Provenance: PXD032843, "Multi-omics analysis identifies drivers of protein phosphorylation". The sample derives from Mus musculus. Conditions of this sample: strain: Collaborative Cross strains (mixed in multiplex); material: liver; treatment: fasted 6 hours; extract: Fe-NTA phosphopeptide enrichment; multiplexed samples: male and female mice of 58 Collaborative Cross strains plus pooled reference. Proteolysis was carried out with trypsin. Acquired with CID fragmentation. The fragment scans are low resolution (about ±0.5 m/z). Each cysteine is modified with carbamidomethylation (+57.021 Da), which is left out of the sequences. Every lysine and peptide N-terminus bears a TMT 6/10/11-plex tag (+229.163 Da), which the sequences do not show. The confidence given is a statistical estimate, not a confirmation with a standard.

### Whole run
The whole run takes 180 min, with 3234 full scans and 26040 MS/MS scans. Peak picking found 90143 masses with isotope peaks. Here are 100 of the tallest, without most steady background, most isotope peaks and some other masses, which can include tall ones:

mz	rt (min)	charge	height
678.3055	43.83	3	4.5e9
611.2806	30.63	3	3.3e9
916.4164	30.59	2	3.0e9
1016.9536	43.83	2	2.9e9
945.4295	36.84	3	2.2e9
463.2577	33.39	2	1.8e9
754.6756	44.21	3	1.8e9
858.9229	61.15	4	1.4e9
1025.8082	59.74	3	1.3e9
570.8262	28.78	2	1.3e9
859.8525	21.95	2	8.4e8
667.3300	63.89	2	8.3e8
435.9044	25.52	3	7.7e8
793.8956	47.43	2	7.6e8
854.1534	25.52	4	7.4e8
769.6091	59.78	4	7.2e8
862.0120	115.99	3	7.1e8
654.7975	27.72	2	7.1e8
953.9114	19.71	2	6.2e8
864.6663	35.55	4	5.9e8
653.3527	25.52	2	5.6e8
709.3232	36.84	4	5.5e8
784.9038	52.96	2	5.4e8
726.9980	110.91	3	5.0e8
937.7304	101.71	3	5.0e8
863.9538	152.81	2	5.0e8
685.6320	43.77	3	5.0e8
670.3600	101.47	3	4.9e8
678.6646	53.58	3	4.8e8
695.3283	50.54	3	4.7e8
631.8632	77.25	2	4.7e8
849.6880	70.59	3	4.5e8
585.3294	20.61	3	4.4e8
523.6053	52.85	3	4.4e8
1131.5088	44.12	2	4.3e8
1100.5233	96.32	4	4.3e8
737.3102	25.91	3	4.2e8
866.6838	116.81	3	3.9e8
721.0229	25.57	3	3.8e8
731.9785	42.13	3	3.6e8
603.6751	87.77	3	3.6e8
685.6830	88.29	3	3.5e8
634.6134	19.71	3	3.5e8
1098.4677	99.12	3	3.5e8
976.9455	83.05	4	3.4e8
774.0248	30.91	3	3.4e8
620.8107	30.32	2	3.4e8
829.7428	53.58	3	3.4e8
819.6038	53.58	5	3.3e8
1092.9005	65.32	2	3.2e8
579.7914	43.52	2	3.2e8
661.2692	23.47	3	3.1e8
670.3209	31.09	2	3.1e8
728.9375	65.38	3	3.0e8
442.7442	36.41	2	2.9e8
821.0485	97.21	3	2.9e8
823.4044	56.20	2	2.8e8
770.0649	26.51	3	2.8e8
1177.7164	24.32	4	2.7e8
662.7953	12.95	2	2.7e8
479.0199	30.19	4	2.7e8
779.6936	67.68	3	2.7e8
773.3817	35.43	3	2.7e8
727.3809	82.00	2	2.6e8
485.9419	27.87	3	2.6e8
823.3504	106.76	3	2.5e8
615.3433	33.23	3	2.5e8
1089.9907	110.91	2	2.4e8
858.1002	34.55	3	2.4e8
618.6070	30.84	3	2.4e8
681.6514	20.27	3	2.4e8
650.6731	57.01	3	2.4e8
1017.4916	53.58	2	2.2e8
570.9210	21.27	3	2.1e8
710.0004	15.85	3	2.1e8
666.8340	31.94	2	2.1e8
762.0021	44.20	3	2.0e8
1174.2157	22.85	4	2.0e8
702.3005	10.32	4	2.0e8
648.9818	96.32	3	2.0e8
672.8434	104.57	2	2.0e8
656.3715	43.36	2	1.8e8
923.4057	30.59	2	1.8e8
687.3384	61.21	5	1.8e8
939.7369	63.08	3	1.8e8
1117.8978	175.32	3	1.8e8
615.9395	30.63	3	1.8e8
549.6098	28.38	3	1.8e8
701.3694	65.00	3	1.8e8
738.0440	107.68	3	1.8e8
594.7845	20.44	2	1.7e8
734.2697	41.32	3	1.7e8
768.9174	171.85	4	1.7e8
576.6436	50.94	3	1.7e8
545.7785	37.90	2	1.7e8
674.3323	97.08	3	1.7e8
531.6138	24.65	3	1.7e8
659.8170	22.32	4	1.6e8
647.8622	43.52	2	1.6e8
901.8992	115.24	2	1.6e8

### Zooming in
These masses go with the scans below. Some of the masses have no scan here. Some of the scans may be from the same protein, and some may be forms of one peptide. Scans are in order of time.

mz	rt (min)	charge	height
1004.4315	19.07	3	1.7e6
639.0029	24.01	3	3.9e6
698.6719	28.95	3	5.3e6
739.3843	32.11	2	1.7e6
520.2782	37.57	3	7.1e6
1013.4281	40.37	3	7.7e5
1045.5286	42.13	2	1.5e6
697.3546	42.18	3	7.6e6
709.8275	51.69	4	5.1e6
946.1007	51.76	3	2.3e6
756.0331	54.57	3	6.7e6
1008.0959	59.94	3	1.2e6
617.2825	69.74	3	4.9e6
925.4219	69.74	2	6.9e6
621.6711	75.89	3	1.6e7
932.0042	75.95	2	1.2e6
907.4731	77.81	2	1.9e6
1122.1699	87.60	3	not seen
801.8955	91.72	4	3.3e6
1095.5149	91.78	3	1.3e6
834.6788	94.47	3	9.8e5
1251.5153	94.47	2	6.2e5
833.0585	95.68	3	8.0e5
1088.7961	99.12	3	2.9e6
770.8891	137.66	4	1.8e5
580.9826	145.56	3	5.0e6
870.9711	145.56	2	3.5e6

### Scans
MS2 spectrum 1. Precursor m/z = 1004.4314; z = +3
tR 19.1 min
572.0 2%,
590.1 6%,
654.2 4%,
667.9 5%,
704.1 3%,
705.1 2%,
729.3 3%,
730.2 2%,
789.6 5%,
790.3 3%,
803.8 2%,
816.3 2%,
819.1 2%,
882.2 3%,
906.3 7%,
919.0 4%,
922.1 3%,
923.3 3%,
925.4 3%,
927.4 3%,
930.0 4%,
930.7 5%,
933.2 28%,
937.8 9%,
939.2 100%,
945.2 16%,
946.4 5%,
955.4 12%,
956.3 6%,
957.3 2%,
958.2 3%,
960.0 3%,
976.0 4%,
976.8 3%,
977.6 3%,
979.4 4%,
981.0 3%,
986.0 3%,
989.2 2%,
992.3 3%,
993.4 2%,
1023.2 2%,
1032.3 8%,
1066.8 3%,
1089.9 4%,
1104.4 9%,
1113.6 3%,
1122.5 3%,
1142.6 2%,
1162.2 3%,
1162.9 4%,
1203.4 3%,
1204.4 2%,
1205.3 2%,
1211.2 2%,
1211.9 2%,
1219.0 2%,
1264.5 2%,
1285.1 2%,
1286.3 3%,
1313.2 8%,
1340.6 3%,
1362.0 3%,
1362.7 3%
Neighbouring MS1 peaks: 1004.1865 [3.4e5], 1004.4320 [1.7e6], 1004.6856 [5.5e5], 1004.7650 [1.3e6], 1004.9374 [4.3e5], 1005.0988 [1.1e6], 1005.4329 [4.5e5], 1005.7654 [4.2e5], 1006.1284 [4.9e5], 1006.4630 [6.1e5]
Labelled peaks: {"590.1": "y6", "979.4": "y20^2", "1313.2": "b24-H3PO4^2"}
Proposed sequence: DGAERES(ph)PRPPAAAEAPAGS(ph)DGEDGGR, probability 0.90
Protein: La-related protein 1 (Larp1, Q6ZQ58)

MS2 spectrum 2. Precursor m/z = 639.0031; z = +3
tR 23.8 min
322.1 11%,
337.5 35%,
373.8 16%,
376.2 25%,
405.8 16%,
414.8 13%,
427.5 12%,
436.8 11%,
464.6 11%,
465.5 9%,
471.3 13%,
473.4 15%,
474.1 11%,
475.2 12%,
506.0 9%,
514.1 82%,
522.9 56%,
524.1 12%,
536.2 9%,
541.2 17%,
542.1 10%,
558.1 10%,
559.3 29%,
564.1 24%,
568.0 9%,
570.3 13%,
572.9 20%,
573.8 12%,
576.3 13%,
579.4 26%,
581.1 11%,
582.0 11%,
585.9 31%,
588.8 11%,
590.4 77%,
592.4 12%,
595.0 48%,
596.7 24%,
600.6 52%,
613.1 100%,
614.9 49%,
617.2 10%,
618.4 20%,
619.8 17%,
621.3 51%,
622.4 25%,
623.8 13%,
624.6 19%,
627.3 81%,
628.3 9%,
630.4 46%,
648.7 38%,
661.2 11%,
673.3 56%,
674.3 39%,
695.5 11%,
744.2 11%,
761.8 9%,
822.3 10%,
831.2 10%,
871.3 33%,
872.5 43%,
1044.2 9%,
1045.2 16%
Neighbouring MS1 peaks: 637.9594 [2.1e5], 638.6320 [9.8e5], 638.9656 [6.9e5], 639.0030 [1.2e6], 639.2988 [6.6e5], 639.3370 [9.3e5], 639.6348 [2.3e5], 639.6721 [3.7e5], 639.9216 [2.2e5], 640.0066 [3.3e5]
Labelled peaks: {"376.2": "y1 +K", "475.2": "y2 +V", "576.3": "y3 +T", "673.3": "y4 +P", "871.3": "y6 +PT", "414.8": "b5^2", "522.9": "b7^2 +SE", "322.1": "b4-H3PO4^2", "572.9": "b9-H3PO4^2", "621.3": "b10-H3PO4^2"}
Proposed sequence: RS(ph)STSSEPTPTVK, probability 0.25; else RSS(ph)TSSEPTPTVK, probability 0.25; else RSSTS(ph)SEPTPTVK, probability 0.20; else RSST(ph)SSEPTPTVK, probability 0.15
These differ only in where the modification sits.
Protein: Cytospin-A (Specc1l, Q2KN98)

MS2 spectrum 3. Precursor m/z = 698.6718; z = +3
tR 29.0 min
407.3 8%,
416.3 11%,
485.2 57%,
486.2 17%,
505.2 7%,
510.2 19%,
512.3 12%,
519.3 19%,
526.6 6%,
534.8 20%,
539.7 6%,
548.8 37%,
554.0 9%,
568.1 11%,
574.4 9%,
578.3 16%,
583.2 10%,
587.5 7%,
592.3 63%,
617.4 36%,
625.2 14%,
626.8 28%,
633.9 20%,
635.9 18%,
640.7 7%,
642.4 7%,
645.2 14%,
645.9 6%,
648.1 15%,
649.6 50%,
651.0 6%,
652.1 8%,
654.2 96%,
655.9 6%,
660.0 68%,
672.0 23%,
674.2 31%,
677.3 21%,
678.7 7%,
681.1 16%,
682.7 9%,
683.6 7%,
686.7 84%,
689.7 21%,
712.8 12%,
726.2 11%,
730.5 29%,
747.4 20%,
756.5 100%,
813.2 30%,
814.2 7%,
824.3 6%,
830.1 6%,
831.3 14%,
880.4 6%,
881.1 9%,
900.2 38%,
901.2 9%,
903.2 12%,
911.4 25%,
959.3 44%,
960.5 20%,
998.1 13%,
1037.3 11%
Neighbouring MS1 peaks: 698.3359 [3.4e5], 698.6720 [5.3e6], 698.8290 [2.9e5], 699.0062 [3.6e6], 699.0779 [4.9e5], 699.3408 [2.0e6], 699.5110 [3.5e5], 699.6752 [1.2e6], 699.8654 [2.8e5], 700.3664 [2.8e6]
Labelled peaks: {"485.2": "y4", "652.1": "y5 +S(ph)", "824.3": "y7 +TA", "911.4": "y8 +S", "568.1": "y10^2 +HS", "682.7": "y12^2 +TQ", "617.4": "b5", "730.5": "b6 +I", "831.3": "b7 +T", "959.3": "b8 +Q", "548.8": "b9^2 +H", "592.3": "b10^2 +S", "635.9": "b11^2 +S", "686.7": "b12^2 +T", "625.2": "y6-H3PO4", "726.2": "y7-H3PO4", "519.3": "y10-H3PO4^2", "633.9": "y12-H3PO4^2", "756.5": "b14-H3PO4^2"}
Proposed sequence: AGAGMITQHSSTAS(ph)PVNR, probability 0.90
Protein: SAFB-like transcription modulator (Sltm, Q8CH25)

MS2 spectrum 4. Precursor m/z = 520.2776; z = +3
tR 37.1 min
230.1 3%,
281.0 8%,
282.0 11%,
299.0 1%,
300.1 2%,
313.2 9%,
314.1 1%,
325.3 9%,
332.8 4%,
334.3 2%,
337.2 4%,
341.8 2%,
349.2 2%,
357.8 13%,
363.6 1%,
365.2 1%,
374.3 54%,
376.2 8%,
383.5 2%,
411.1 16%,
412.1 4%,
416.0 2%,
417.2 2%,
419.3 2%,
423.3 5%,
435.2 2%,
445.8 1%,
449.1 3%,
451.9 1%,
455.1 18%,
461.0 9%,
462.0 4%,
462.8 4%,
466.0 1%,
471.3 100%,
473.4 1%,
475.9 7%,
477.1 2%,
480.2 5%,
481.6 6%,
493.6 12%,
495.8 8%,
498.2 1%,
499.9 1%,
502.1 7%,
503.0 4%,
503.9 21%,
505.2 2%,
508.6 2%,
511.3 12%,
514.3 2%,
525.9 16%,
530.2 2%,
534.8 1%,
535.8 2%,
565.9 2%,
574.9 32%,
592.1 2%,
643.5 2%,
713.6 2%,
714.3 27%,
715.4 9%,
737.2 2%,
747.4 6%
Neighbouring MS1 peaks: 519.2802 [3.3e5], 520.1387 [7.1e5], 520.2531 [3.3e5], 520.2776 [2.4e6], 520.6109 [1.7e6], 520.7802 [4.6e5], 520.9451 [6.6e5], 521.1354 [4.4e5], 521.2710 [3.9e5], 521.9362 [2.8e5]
Labelled peaks: {"376.2": "y1 +K", "714.3": "y4 +PQL", "357.8": "y4^2", "574.9": "y7^2 +PRT(ph)", "411.1": "b1 +T(ph)", "535.8": "b6^2", "471.3": "y2-H2O", "525.9": "y7-H3PO4^2", "747.4": "b4-H3PO4", "374.3": "b4-H3PO4^2", "480.2": "a2", "412.1": "b1 iso1", "715.4": "y4 iso1"}
Proposed sequence: T(ph)PRT(ph)PQLK, probability 0.99
Protein: La-related protein 1 (Larp1, Q6ZQ58)

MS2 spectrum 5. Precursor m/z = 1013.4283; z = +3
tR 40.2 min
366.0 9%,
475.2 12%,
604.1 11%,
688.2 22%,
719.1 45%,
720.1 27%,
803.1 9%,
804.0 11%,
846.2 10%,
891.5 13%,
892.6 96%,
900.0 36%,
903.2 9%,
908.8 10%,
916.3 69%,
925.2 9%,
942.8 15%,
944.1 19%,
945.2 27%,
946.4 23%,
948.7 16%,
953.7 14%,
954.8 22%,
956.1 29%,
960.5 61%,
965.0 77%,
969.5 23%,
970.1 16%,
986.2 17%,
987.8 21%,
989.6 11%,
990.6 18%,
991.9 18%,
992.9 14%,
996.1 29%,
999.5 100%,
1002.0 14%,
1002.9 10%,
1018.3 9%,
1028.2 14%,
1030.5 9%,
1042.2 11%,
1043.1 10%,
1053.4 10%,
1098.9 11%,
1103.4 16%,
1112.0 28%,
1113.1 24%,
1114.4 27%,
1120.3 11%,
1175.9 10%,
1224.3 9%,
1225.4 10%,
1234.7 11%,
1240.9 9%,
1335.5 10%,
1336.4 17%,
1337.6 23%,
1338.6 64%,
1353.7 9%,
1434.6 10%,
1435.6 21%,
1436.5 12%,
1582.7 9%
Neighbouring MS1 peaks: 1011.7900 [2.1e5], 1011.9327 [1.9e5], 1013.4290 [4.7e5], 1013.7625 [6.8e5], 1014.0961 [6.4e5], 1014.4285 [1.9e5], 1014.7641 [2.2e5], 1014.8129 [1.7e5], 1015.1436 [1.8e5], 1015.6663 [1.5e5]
Labelled peaks: {"475.2": "y4", "604.1": "y5 +E", "719.1": "y6 +D", "1042.2": "y9 +GS(ph)V", "960.5": "y17^2", "1175.9": "y22^2", "688.2": "b4", "846.2": "b6 +GT", "903.2": "b7 +G", "1018.3": "b8 +D", "1335.5": "b11 +TSE", "1434.6": "b12 +V", "944.1": "y9-H3PO4", "1224.3": "y11-NH3", "803.1": "y14^2 or y15-H3PO4^2", "720.1": "y6 iso1", "1043.1": "y9 iso1"}
Proposed sequence: DTLEGTGDTSEVM(ox)DTQAGS(ph)VDEENGR, probability 0.90; else DTLEGTGDTSEVM(ox)DT(ph)QAGSVDEENGR, probability 0.05
These differ only in where the modification sits.
Protein: Set1/Ash2 histone methyltransferase complex subunit ASH2 (Ash2l, Q91X20)

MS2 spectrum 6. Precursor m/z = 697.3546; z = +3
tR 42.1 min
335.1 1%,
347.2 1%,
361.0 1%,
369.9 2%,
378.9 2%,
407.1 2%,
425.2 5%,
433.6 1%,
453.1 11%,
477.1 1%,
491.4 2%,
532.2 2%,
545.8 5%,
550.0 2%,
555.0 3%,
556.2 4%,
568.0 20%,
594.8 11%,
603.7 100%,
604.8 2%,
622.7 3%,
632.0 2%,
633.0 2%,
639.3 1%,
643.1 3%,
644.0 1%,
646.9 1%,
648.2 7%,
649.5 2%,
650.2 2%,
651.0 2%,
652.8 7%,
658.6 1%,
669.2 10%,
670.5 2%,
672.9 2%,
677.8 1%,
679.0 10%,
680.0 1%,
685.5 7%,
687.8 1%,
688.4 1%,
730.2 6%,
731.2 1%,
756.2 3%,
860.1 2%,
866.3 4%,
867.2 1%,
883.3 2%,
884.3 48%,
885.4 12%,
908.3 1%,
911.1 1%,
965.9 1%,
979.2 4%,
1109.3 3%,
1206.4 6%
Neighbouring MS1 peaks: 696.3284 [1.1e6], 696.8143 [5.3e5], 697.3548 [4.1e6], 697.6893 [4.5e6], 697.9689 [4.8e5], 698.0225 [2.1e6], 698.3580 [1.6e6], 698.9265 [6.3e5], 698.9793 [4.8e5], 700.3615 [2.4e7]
Labelled peaks: {"730.2": "y7", "1109.3": "y10 +PTT(ph)", "1206.4": "y11 +P", "603.7": "y11^2", "556.2": "b4", "669.2": "b5 +I", "756.2": "b6 +S", "884.3": "b7 +Q", "407.1": "y8-H3PO4^2", "594.8": "y11-H2O^2", "866.3": "b7-H2O", "731.2": "y7 iso1", "867.2": "b7-H2O iso1", "885.4": "b7 iso1"}
Proposed sequence: PATGISQPPTT(ph)PTGQATR, probability 0.95
Protein: La-related protein 1 (Larp1, Q6ZQ58)

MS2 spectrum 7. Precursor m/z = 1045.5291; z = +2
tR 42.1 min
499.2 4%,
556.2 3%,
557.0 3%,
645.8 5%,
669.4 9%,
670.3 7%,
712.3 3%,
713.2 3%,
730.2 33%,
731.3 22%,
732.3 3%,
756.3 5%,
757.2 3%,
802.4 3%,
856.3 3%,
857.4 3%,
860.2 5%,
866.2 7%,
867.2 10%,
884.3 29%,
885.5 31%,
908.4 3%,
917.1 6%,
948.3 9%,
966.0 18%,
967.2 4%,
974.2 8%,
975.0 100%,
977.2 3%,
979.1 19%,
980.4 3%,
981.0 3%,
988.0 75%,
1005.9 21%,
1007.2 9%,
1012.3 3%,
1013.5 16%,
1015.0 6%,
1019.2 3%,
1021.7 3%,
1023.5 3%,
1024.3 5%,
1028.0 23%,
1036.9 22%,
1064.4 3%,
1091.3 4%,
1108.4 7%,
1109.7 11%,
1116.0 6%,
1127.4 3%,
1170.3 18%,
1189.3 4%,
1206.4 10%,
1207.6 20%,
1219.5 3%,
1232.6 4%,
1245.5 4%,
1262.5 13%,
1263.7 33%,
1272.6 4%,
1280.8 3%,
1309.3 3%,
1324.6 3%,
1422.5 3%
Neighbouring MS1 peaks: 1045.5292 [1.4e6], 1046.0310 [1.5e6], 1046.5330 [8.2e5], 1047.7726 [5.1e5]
Labelled peaks: {"730.2": "y7", "1012.3": "y9 +TT(ph)", "1206.4": "y11 +PP", "499.2": "b3 +PAT", "556.2": "b4 +G", "669.4": "b5 +I", "756.3": "b6 +S", "884.3": "b7 +Q", "712.3": "y7-H2O", "1091.3": "y10-H2O", "1108.4": "y11-H3PO4", "866.2": "b7-H2O", "867.2": "b7-NH3", "1262.5": "b11-H3PO4", "856.3": "a7"}
Proposed sequence: PATGISQPPTT(ph)PTGQATR, probability 0.35; else PATGISQPPTTPT(ph)GQATR, probability 0.30; else PATGISQPPTTPTGQAT(ph)R, probability 0.20; else PATGISQPPT(ph)TPTGQATR, probability 0.05
These differ only in where the modification sits.
Protein: La-related protein 1 (Larp1, Q6ZQ58)

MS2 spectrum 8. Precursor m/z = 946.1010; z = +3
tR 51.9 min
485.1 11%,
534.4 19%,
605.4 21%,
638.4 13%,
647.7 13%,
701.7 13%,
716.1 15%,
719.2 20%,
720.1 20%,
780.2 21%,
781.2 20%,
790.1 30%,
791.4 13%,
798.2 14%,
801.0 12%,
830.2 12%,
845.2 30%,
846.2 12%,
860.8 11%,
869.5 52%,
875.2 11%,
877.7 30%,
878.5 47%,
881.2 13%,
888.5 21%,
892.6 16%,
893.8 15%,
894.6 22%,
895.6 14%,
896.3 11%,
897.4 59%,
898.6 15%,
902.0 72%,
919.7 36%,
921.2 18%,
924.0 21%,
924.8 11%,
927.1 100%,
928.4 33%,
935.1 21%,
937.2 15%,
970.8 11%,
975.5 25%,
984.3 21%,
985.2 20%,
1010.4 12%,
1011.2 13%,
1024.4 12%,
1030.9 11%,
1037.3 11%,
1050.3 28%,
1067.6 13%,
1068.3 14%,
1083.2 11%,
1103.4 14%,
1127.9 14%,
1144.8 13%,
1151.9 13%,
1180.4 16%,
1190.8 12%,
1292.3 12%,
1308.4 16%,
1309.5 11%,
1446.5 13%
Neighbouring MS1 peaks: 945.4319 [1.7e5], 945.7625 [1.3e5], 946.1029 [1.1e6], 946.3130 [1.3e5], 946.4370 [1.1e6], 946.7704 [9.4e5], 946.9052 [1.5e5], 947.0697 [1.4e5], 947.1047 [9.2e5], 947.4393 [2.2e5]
Labelled peaks: {"534.4": "y3 +TGK", "605.4": "y4 +A", "719.2": "y5 +N", "790.1": "y6 +A", "919.7": "y7 +E", "1308.4": "y10 +EEM", "877.7": "y14^2", "970.8": "y16^2 +AD", "1127.9": "y19^2 +LAE", "896.3": "b6", "1151.9": "b19^2", "485.1": "b3-H3PO4", "716.1": "b12-H3PO4^2", "780.2": "b13-H3PO4^2", "1010.4": "b17-H3PO4^2", "1067.6": "b18-H3PO4^2", "647.7": "y16^3 or b11-H3PO4^2", "869.5": "b7-H3PO4 or y14-NH3^2", "1050.3": "y8 or b17-H2O^2", "1309.5": "y10 iso1"}
Proposed sequence: EGS(ph)LAEADHTAHEEMEANATGK, probability 0.99
Protein: SAFB-like transcription modulator (Sltm, Q8CH25)

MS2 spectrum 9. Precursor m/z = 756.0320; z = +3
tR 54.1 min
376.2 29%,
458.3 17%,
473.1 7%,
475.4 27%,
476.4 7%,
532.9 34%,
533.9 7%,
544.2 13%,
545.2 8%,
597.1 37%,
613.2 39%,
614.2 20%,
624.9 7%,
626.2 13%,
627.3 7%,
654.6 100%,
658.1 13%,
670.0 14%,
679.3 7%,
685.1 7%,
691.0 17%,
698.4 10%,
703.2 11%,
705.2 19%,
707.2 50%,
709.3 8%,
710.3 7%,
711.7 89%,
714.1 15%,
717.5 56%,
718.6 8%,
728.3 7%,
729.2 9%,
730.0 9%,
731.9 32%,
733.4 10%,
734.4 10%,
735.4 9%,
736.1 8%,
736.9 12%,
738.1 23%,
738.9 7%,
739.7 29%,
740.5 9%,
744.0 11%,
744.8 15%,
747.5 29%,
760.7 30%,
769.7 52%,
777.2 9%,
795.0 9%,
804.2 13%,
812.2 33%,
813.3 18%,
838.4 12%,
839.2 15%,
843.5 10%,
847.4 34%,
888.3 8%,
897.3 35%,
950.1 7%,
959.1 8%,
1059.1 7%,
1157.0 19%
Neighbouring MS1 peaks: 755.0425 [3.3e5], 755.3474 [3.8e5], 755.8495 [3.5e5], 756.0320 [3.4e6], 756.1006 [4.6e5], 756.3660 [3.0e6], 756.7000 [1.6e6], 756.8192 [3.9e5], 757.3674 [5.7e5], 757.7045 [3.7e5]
Labelled peaks: {"376.2": "y1 +K", "729.2": "y4 +SS(ph)V", "458.3": "b2 +VE", "626.2": "b4 +PA", "532.9": "b7^2 +WHD", "597.1": "b8^2 +Q", "654.6": "b9^2 +D", "769.7": "b11^2 +ET", "544.2": "y3-H3PO4", "679.3": "y10-H3PO4^2", "847.4": "b13-H3PO4^2", "897.3": "b14-H3PO4^2", "475.4": "y2 or b6^2"}
Proposed sequence: VEPAWHDQDETSS(ph)VK, probability 0.70; else VEPAWHDQDETS(ph)SVK, probability 0.25
These differ only in where the modification sits.
Protein: La-related protein 1 (Larp1, Q6ZQ58)

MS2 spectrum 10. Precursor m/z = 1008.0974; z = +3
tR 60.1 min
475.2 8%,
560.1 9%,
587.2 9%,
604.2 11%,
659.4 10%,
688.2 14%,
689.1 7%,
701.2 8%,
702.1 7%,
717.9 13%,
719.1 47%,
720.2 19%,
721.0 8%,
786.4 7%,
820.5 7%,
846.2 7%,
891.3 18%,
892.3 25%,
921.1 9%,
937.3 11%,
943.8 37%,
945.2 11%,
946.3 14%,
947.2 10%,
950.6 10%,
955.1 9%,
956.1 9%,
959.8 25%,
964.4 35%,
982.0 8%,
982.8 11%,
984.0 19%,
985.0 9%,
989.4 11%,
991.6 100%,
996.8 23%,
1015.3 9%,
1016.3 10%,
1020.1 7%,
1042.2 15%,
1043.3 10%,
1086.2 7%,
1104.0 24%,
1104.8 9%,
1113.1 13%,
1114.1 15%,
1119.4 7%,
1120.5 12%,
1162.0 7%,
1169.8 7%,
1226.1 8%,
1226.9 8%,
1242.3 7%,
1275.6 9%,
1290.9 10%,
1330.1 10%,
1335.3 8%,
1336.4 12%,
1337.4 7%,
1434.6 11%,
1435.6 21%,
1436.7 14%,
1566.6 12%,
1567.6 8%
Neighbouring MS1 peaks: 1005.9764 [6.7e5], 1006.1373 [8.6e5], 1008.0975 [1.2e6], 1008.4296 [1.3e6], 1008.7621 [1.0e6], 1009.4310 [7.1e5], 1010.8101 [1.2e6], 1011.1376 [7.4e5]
Against scan 5, the neutral mass is about 15.99 Da lighter. Recurring here: scan 5's b4, b6, b11, b12, y4, y5, y6 and y9.
Labelled peaks: {"475.2": "y4", "604.2": "y5 +E", "719.1": "y6 +D", "1042.2": "y9 +GS(ph)V", "1113.1": "y10 +A", "688.2": "b4", "846.2": "b6 +GT", "1119.4": "b9 +GDT", "1335.3": "b11 +SE", "1434.6": "b12 +V", "891.3": "b15^2 +MDT", "955.1": "b16^2 +Q", "701.2": "y6-H2O", "1015.3": "y10-H3PO4", "946.3": "b16-H2O^2", "982.0": "b17-H2O^2", "943.8": "y17-NH3^2 or y17-H2O^2", "689.1": "b4 iso1", "720.2": "y6 iso1", "1043.3": "y9 iso1"}
Proposed sequence: DTLEGTGDTSEVMDTQAGS(ph)VDEENGR, probability 0.80; else DTLEGTGDTSEVMDT(ph)QAGSVDEENGR, probability 0.05
These differ only in where the modification sits.
Protein: Set1/Ash2 histone methyltransferase complex subunit ASH2 (Ash2l, Q91X20)

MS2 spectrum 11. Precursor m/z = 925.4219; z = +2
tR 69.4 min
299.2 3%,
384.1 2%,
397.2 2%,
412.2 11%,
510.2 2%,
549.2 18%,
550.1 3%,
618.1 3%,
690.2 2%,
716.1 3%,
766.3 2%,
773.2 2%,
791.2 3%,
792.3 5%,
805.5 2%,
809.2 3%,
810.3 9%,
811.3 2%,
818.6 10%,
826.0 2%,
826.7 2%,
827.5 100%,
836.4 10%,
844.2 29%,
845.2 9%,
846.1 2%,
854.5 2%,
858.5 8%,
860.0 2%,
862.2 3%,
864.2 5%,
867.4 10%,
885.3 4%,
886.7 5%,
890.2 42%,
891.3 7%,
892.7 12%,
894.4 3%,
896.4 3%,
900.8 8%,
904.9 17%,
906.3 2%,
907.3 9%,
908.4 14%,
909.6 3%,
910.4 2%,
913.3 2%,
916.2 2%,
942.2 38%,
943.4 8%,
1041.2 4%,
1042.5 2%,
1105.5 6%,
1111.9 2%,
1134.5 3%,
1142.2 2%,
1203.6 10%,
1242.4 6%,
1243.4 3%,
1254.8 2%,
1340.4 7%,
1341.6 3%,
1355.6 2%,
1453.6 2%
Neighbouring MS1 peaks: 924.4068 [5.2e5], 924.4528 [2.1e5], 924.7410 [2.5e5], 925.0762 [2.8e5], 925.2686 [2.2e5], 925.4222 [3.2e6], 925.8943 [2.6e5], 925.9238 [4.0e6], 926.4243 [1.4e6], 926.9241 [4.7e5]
Labelled peaks: {"549.2": "y4", "716.1": "y5 +S(ph)", "845.2": "y6 +E", "942.2": "y7 +P", "1041.2": "y8 +V", "1340.4": "y11 +PTT", "397.2": "b1 +S(ph)", "510.2": "b2 +L", "809.2": "b5 +PTT", "908.4": "b6 +V", "1134.5": "b8 +PE", "618.1": "y5-H3PO4", "844.2": "y7-H3PO4", "943.4": "y8-H3PO4", "1242.4": "y11-H3PO4", "1355.6": "y12-H3PO4", "412.2": "b2-H3PO4", "690.2": "b4-H2O", "791.2": "b5-H2O", "810.3": "b6-H3PO4", "890.2": "b6-H2O", "550.1": "y4 iso1", "811.3": "b6-H3PO4 iso1", "846.1": "y6 iso1", "891.3": "b6-H2O iso1", "909.6": "b6 iso1", "1341.6": "y11 iso1"}
Proposed sequence: S(ph)LPTTVPES(ph)PNYR, probability 0.99
Protein: La-related protein 1 (Larp1, Q6ZQ58)

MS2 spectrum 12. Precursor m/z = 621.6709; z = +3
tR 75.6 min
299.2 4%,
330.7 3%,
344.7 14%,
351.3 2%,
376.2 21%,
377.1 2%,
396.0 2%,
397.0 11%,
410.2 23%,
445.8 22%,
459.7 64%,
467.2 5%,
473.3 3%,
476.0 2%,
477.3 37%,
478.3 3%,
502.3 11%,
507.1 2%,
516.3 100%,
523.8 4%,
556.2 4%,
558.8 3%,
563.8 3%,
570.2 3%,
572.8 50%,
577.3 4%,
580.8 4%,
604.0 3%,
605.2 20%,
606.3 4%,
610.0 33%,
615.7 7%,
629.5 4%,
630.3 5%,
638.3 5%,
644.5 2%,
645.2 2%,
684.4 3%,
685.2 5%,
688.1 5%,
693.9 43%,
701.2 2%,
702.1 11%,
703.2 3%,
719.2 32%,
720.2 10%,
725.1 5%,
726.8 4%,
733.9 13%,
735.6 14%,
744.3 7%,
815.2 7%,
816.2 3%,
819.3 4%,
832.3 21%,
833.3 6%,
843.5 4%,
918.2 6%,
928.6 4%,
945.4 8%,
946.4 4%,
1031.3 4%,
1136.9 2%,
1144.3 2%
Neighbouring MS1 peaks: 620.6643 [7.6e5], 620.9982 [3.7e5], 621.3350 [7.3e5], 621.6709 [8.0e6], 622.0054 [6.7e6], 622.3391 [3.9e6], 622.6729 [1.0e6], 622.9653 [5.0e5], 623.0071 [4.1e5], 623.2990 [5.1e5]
Labelled peaks: {"376.2": "y1 +K", "477.3": "y2 +T", "605.2": "y3 +Q", "719.2": "y4 +N", "832.3": "y5 +L", "945.4": "y6 +I", "473.3": "y6^2", "733.9": "y11^2", "397.0": "b1 +S(ph)", "688.1": "b4 +PGH", "344.7": "b4^2", "819.3": "b5 +M", "410.2": "b5^2", "918.2": "b6 +V", "459.7": "b6^2", "1031.3": "b7 +I", "516.3": "b7^2", "1144.3": "b8 +L", "572.8": "b8^2", "693.9": "b10^2 +NQ", "744.3": "b11^2 +T", "701.2": "y4-H2O", "702.1": "y4-NH3", "396.0": "b2-H3PO4", "476.0": "b2-H2O", "467.2": "b7-H3PO4^2", "523.8": "b8-H3PO4^2", "580.8": "b9-H3PO4^2", "735.6": "b11-H2O^2 or b11-NH3^2", "377.1": "y1 iso1", "478.3": "y2 iso1", "606.3": "y3 iso1", "703.2": "y4-NH3 iso1", "720.2": "y4 iso1", "833.3": "y5 iso1", "946.4": "y6 iso1"}
Proposed sequence: S(ph)PGHMVILNQTK, probability 0.99
Protein: SAFB-like transcription modulator (Sltm, Q8CH25)

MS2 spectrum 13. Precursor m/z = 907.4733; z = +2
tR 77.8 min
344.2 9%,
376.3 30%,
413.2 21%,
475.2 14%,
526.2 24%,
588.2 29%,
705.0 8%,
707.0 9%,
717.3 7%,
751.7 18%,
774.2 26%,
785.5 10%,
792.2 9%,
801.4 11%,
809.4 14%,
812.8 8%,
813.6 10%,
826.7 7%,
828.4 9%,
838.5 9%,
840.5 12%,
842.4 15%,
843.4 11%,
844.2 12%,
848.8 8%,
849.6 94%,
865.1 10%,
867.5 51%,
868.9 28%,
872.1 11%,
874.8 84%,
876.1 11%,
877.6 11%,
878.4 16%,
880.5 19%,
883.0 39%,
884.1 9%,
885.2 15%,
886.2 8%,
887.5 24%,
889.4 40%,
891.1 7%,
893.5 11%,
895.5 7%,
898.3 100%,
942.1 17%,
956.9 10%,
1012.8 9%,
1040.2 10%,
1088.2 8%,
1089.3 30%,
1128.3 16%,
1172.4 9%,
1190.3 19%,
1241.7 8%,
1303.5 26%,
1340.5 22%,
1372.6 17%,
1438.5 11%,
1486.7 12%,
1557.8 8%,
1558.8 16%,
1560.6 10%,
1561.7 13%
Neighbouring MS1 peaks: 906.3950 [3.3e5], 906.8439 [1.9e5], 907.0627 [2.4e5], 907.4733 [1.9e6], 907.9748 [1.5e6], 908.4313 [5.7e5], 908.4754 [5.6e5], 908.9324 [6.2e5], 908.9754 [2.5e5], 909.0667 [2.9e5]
Labelled peaks: {"376.3": "y1 +K", "475.2": "y2 +V", "588.2": "y3 +L", "717.3": "y4 +E", "774.2": "y5 +G", "1089.3": "y8 +GEE", "1190.3": "y9 +T", "1303.5": "y10 +L", "344.2": "b1 +N", "1040.2": "b7", "1438.5": "b11", "885.2": "y6-H2O", "1172.4": "y9-H2O", "1372.6": "y11-H3PO4", "413.2": "b2-H3PO4", "526.2": "b3-H3PO4", "707.0": "b4-H2O", "942.1": "b7-H3PO4", "1128.3": "b9-H3PO4", "1340.5": "b11-H3PO4", "898.3": "prec-H2O^2", "886.2": "y6-H2O iso1"}
Proposed sequence: NS(ph)LTGEEGELVK, probability 0.98
Protein: Sphingosine-1-phosphate phosphatase 1 (Sgpp1, Q9JI99)

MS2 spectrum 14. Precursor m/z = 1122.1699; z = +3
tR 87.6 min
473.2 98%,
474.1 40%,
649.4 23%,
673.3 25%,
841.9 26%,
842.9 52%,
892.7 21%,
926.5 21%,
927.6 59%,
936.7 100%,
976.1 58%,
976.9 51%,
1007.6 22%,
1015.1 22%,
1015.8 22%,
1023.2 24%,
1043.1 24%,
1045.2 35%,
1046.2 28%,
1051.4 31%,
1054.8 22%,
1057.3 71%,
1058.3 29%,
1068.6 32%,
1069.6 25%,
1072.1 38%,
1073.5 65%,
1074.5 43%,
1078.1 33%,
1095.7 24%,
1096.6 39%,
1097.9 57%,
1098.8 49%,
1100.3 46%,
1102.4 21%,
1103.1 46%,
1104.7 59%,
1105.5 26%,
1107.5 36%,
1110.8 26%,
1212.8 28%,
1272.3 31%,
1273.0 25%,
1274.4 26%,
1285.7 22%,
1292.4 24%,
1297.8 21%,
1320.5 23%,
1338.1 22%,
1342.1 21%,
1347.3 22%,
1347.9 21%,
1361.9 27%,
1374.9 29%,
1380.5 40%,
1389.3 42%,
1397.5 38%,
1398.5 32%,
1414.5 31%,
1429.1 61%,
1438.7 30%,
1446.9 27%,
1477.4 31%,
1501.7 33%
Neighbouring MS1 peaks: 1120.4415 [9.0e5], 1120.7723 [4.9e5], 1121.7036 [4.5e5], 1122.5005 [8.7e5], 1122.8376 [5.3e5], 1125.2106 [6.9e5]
Labelled peaks: {"473.2": "y2 +PK", "673.3": "y4 +SL", "927.6": "y14^2", "976.1": "y15^2 +P", "1438.7": "y24^2", "1414.5": "b12", "1446.9": "b25^2", "1361.9": "y10-H3PO4", "1297.8": "b23-H3PO4^2", "474.1": "y2 iso1"}
Proposed sequence: TASISS(ph)SPSEGTPAVGS(ph)YGCT(ph)PQSLPK, probability 0.30; else TASISS(ph)S(ph)PSEGTPAVGS(ph)YGCTPQSLPK, probability 0.05
These differ only in where the modification sits.
Protein: La-related protein 1 (Larp1, Q6ZQ58), if the peptide is right

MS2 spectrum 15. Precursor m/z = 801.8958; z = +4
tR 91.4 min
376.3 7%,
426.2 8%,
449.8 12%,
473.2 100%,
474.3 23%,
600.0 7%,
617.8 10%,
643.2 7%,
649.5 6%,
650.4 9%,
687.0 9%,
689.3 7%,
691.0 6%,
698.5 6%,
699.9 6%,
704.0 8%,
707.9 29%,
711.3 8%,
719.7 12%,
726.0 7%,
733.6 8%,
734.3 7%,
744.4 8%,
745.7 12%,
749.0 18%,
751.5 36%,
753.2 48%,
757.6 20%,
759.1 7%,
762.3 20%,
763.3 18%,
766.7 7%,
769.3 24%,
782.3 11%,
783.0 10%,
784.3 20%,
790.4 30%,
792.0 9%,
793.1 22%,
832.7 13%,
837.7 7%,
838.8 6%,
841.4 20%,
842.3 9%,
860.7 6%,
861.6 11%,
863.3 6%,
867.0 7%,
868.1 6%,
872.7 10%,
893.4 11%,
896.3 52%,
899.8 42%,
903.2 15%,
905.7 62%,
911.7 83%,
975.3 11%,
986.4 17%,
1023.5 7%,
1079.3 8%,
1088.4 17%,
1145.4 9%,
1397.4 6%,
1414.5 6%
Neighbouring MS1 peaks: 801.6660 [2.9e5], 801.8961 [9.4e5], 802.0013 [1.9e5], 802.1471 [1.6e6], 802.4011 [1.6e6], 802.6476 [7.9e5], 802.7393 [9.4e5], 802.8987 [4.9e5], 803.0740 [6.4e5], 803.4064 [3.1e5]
Labelled peaks: {"376.3": "y1 +K", "473.2": "y2 +P", "449.8": "y6^2", "762.3": "y12^2", "896.3": "y15^2 +PAV", "975.3": "y17^2 +GT", "689.3": "b5", "1414.5": "b12", "792.0": "b14^2 +PA", "841.4": "b15^2 +V", "783.0": "b14-H2O^2", "832.7": "b15-H2O^2", "474.3": "y2 iso1"}
Proposed sequence: TASISSS(ph)PSEGTPAVGSYGCTPQSLPK, probability 0.35; else TASISSSPSEGT(ph)PAVGSYGCTPQSLPK, probability 0.20; else TASISSSPS(ph)EGTPAVGSYGCTPQSLPK, probability 0.15; else TASISS(ph)SPSEGTPAVGSYGCTPQSLPK, probability 0.05
These differ only in where the modification sits.
Protein: La-related protein 1 (Larp1, Q6ZQ58), if the peptide is right

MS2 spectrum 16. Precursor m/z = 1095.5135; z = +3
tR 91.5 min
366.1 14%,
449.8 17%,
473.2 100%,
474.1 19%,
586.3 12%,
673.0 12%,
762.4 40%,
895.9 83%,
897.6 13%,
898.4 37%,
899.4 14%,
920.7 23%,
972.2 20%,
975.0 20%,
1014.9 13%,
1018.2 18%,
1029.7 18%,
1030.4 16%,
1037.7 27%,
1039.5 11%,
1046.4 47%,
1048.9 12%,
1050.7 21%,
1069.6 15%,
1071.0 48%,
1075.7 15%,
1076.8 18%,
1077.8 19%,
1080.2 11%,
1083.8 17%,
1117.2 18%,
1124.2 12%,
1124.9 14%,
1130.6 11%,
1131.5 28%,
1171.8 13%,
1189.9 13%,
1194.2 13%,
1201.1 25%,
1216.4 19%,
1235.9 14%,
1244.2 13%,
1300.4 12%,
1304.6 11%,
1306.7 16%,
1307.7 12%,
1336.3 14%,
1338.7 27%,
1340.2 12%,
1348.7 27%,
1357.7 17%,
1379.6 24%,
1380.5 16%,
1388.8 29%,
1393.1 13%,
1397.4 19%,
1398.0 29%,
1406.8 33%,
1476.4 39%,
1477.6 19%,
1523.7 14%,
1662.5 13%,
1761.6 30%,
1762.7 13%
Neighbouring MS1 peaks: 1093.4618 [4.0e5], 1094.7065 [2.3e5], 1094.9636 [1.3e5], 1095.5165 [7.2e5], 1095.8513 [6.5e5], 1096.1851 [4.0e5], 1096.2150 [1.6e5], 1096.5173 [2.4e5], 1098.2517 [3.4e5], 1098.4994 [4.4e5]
Labelled peaks: {"473.2": "y2 +PK", "586.3": "y3 +L", "898.4": "y6 +PQS", "449.8": "y6^2", "1216.4": "y9 +GCT", "1379.6": "y10 +Y", "1523.7": "y12 +GS", "762.4": "y12^2", "895.9": "y15^2 +PAV", "975.0": "y17^2 +GT", "1039.5": "y18^2 +E", "1131.5": "y20^2 +PS", "1662.5": "b14", "1761.6": "b15 +V", "1194.2": "b21^2", "1306.7": "b23^2 +PQ", "1406.8": "b25^2 +SL", "1393.1": "y25-H3PO4^2", "1476.4": "b12-H2O", "1014.9": "b19-H3PO4^2", "1357.7": "b25-H3PO4^2", "474.1": "y2 iso1", "899.4": "y6 iso1", "1380.5": "y10 iso1", "1762.7": "b15 iso1"}
Proposed sequence: TASIS(ph)SS(ph)PSEGTPAVGSYGCTPQSLPK, probability 0.25; else TAS(ph)ISSS(ph)PSEGTPAVGSYGCTPQSLPK, probability 0.20; else TASISS(ph)S(ph)PSEGTPAVGSYGCTPQSLPK, probability 0.15; else TASIS(ph)S(ph)SPSEGTPAVGSYGCTPQSLPK, probability 0.05
These differ only in where the modification sits.
Protein: La-related protein 1 (Larp1, Q6ZQ58), if the peptide is right

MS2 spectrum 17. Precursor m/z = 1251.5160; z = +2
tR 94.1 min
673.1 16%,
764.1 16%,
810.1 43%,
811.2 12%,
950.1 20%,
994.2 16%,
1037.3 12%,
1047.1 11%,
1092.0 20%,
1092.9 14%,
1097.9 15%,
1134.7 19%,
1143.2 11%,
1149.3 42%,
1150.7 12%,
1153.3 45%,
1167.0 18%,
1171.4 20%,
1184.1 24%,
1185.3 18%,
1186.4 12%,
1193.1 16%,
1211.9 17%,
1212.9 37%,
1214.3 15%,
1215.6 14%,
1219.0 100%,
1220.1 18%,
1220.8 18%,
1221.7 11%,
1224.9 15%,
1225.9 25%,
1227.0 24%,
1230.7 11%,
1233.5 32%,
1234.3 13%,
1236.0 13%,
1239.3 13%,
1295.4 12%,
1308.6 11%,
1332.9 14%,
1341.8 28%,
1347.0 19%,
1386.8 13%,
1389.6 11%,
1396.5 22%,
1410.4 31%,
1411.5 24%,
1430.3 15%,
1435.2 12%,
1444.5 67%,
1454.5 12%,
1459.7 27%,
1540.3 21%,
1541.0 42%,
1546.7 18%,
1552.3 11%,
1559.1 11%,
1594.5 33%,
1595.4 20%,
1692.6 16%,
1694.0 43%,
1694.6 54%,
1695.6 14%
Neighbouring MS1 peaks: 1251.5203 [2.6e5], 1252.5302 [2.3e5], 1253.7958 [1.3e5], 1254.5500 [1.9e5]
Labelled peaks: {"810.1": "y6", "1092.0": "y8 +S(ph)D", "1552.3": "y12", "764.1": "b5", "950.1": "b6 +W", "1037.3": "b7 +S", "1295.4": "b9 +EE", "1410.4": "b10 +D", "994.2": "y8-H3PO4", "1149.3": "b8-NH3", "1594.5": "b12-H3PO4", "811.2": "y6 iso1", "1092.9": "y8 iso1", "1411.5": "b10 iso1", "1595.4": "b12-H3PO4 iso1"}
Proposed sequence: NTFTAWSEEDS(ph)DYEIDDR, probability 0.90
Protein: La-related protein 1 (Larp1, Q6ZQ58)

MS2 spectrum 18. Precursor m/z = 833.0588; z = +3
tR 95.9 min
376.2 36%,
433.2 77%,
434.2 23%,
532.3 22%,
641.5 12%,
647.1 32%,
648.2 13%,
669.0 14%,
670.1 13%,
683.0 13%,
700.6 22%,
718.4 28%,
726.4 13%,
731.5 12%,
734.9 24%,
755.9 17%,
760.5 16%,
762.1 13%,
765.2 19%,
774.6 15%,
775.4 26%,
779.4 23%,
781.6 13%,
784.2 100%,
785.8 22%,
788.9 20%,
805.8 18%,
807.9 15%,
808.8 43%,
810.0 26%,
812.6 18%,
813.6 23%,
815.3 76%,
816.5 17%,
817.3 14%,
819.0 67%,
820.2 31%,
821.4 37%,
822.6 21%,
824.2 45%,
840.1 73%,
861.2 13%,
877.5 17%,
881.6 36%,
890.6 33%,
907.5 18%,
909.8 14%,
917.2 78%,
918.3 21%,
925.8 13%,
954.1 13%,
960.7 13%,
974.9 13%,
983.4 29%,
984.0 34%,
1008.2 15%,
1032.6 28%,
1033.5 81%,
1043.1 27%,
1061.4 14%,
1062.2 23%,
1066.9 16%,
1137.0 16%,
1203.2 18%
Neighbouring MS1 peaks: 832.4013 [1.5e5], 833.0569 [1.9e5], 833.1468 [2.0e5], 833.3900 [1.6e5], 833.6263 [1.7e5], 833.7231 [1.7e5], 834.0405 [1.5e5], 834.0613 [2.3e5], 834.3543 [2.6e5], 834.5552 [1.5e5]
Labelled peaks: {"376.2": "y1 +K", "433.2": "y2 +G", "532.3": "y3 +V", "647.1": "y4 +D", "718.4": "y5 +A", "1008.2": "b6", "669.0": "b9^2 +EQA", "726.4": "b10^2 +D", "840.1": "b12^2 +QV", "890.6": "b13^2 +T", "925.8": "b14^2 +A", "983.4": "b15^2 +D", "1061.4": "b17^2 or y17^2", "434.2": "y2 iso1", "648.2": "y4 iso1"}
Proposed sequence: M(ox)TDS(ph)FTEQADQVTADVGK, probability 0.55; else M(ox)T(ph)DSFTEQADQVTADVGK, probability 0.30; else M(ox)TDSFT(ph)EQADQVTADVGK, probability 0.10
These differ only in where the modification sits.
Protein: Dihydropteridine reductase (Qdpr, Q8BVI4)

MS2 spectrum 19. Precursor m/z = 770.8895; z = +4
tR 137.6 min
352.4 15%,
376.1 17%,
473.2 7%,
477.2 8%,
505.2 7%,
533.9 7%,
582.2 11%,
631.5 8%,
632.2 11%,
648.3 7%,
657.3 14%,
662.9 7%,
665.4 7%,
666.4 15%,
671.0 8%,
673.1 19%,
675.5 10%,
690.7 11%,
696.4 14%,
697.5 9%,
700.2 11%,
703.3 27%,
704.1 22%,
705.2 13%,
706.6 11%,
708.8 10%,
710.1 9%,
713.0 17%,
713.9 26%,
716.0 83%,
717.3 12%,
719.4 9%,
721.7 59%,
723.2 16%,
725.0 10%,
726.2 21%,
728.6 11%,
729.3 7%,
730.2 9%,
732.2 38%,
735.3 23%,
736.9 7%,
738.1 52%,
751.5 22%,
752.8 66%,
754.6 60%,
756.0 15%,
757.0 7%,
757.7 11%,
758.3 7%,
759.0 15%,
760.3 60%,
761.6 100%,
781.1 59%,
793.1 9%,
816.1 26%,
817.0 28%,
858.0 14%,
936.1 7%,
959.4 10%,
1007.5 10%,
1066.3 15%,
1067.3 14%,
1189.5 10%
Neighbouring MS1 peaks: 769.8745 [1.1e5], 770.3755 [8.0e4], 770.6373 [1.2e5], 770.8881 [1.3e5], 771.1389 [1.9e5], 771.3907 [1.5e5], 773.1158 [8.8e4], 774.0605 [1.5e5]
Labelled peaks: {"376.1": "y1 +K", "477.2": "y2 +T", "703.3": "y4 +PE", "352.4": "y4^2", "781.1": "y11^2", "1007.5": "y16^2", "1066.3": "b8", "725.0": "b12^2", "760.3": "b13^2 +A", "716.0": "b12-H2O^2", "751.5": "b13-H2O^2", "582.2": "b4-H2O or b9^2", "732.2": "y10^2 or y11-H3PO4^2"}
Proposed sequence: GSEPATYMPVSVAPPT(ph)PAWQPETK selected as M+1, probability 0.90
Protein: La-related protein 1 (Larp1, Q6ZQ58)

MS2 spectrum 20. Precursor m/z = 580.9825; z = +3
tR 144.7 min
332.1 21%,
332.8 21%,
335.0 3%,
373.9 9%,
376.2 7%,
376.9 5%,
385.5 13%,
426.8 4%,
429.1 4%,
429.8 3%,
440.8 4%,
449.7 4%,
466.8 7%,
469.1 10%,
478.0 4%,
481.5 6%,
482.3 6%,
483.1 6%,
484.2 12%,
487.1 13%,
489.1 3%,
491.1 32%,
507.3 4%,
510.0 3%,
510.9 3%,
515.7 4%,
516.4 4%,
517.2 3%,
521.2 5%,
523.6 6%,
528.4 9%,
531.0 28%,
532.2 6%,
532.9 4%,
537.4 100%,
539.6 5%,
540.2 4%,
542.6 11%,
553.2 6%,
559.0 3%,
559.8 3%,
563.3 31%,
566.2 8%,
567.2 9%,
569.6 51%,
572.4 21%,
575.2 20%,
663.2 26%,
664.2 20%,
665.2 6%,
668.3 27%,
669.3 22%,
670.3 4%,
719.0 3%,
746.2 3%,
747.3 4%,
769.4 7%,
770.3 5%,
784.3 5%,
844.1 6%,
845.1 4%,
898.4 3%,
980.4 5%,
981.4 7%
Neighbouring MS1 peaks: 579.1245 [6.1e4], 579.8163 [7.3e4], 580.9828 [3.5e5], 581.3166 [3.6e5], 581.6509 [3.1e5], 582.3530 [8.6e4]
Labelled peaks: {"469.1": "y3 +YMR", "566.2": "y4 +P", "663.2": "y5 +P", "332.1": "y5^2", "844.1": "y6 +T(ph)", "487.1": "y7^2 +Q", "537.4": "y8^2 +T", "668.3": "b4", "769.4": "b5 +T", "528.4": "y8-H2O^2", "491.1": "b7-H3PO4^2", "531.0": "b7-H2O^2", "575.2": "prec-H2O^3", "845.1": "y6 iso1"}
Proposed sequence: ILIVTQT(ph)PPYMR, probability 0.95
Protein: La-related protein 1 (Larp1, Q6ZQ58)

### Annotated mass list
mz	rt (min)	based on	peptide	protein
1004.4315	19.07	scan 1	DGAERES(ph)PRPPAAAEAPAGS(ph)DGEDGGR	Larp1
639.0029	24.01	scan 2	RS(ph)STSSEPTPTVK (site uncertain)	Specc1l
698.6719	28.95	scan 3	AGAGMITQHSSTAS(ph)PVNR	Sltm
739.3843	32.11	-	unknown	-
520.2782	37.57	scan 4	T(ph)PRT(ph)PQLK	Larp1
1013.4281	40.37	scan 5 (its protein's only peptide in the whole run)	DTLEGTGDTSEVM(ox)DTQAGS(ph)VDEENGR (site uncertain)	Ash2l (rests on one peptide)
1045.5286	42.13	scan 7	PATGISQPPTT(ph)PTGQATR (site uncertain)	Larp1
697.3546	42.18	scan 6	PATGISQPPTT(ph)PTGQATR	Larp1
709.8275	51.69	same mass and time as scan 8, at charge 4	EGS(ph)LAEADHTAHEEMEANATGK	Sltm
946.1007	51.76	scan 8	EGS(ph)LAEADHTAHEEMEANATGK	Sltm
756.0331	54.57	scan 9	VEPAWHDQDETSS(ph)VK (site uncertain)	Larp1
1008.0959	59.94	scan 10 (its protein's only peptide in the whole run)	DTLEGTGDTSEVMDTQAGS(ph)VDEENGR (site uncertain)	Ash2l (rests on one peptide)
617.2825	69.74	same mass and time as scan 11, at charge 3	S(ph)LPTTVPES(ph)PNYR	Larp1
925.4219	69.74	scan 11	S(ph)LPTTVPES(ph)PNYR	Larp1
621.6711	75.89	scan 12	S(ph)PGHMVILNQTK	Sltm
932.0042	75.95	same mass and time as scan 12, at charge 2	S(ph)PGHMVILNQTK	Sltm
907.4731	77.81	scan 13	NS(ph)LTGEEGELVK	Sgpp1
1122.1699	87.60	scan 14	TASISS(ph)SPSEGTPAVGS(ph)YGCT(ph)PQSLPK (only a guess)	Larp1, if the peptide is right
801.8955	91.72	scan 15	TASISSS(ph)PSEGTPAVGSYGCTPQSLPK (only a guess)	Larp1, if the peptide is right
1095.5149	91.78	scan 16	TASIS(ph)SS(ph)PSEGTPAVGSYGCTPQSLPK (only a guess)	Larp1, if the peptide is right
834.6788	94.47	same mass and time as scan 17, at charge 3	NTFTAWSEEDS(ph)DYEIDDR	Larp1
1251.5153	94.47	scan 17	NTFTAWSEEDS(ph)DYEIDDR	Larp1
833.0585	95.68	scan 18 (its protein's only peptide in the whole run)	M(ox)TDS(ph)FTEQADQVTADVGK (site uncertain)	Qdpr (rests on one peptide)
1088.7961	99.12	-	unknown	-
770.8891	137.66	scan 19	GSEPATYMPVSVAPPT(ph)PAWQPETK selected as M+1	Larp1
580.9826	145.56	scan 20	ILIVTQT(ph)PPYMR	Larp1
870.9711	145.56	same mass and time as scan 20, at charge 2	ILIVTQT(ph)PPYMR	Larp1

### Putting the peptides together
- Scans 1, 4, 6, 7, 9, 11, 17, 19 and 20: 8 peptides of La-related protein 1 (Larp1, Q6ZQ58). These scans cover residues 62-88, 263-301, 598-615, 620-631, 743-755, 762-769 and 1038-1055 of its 1072 residues. Scans 14, 15 and 16 may belong here too.
- Scans 3, 8 and 12: 3 peptides of SAFB-like transcription modulator (Sltm, Q8CH25). These scans cover residues 215-236, 552-563 and 986-1003 of its 1031 residues.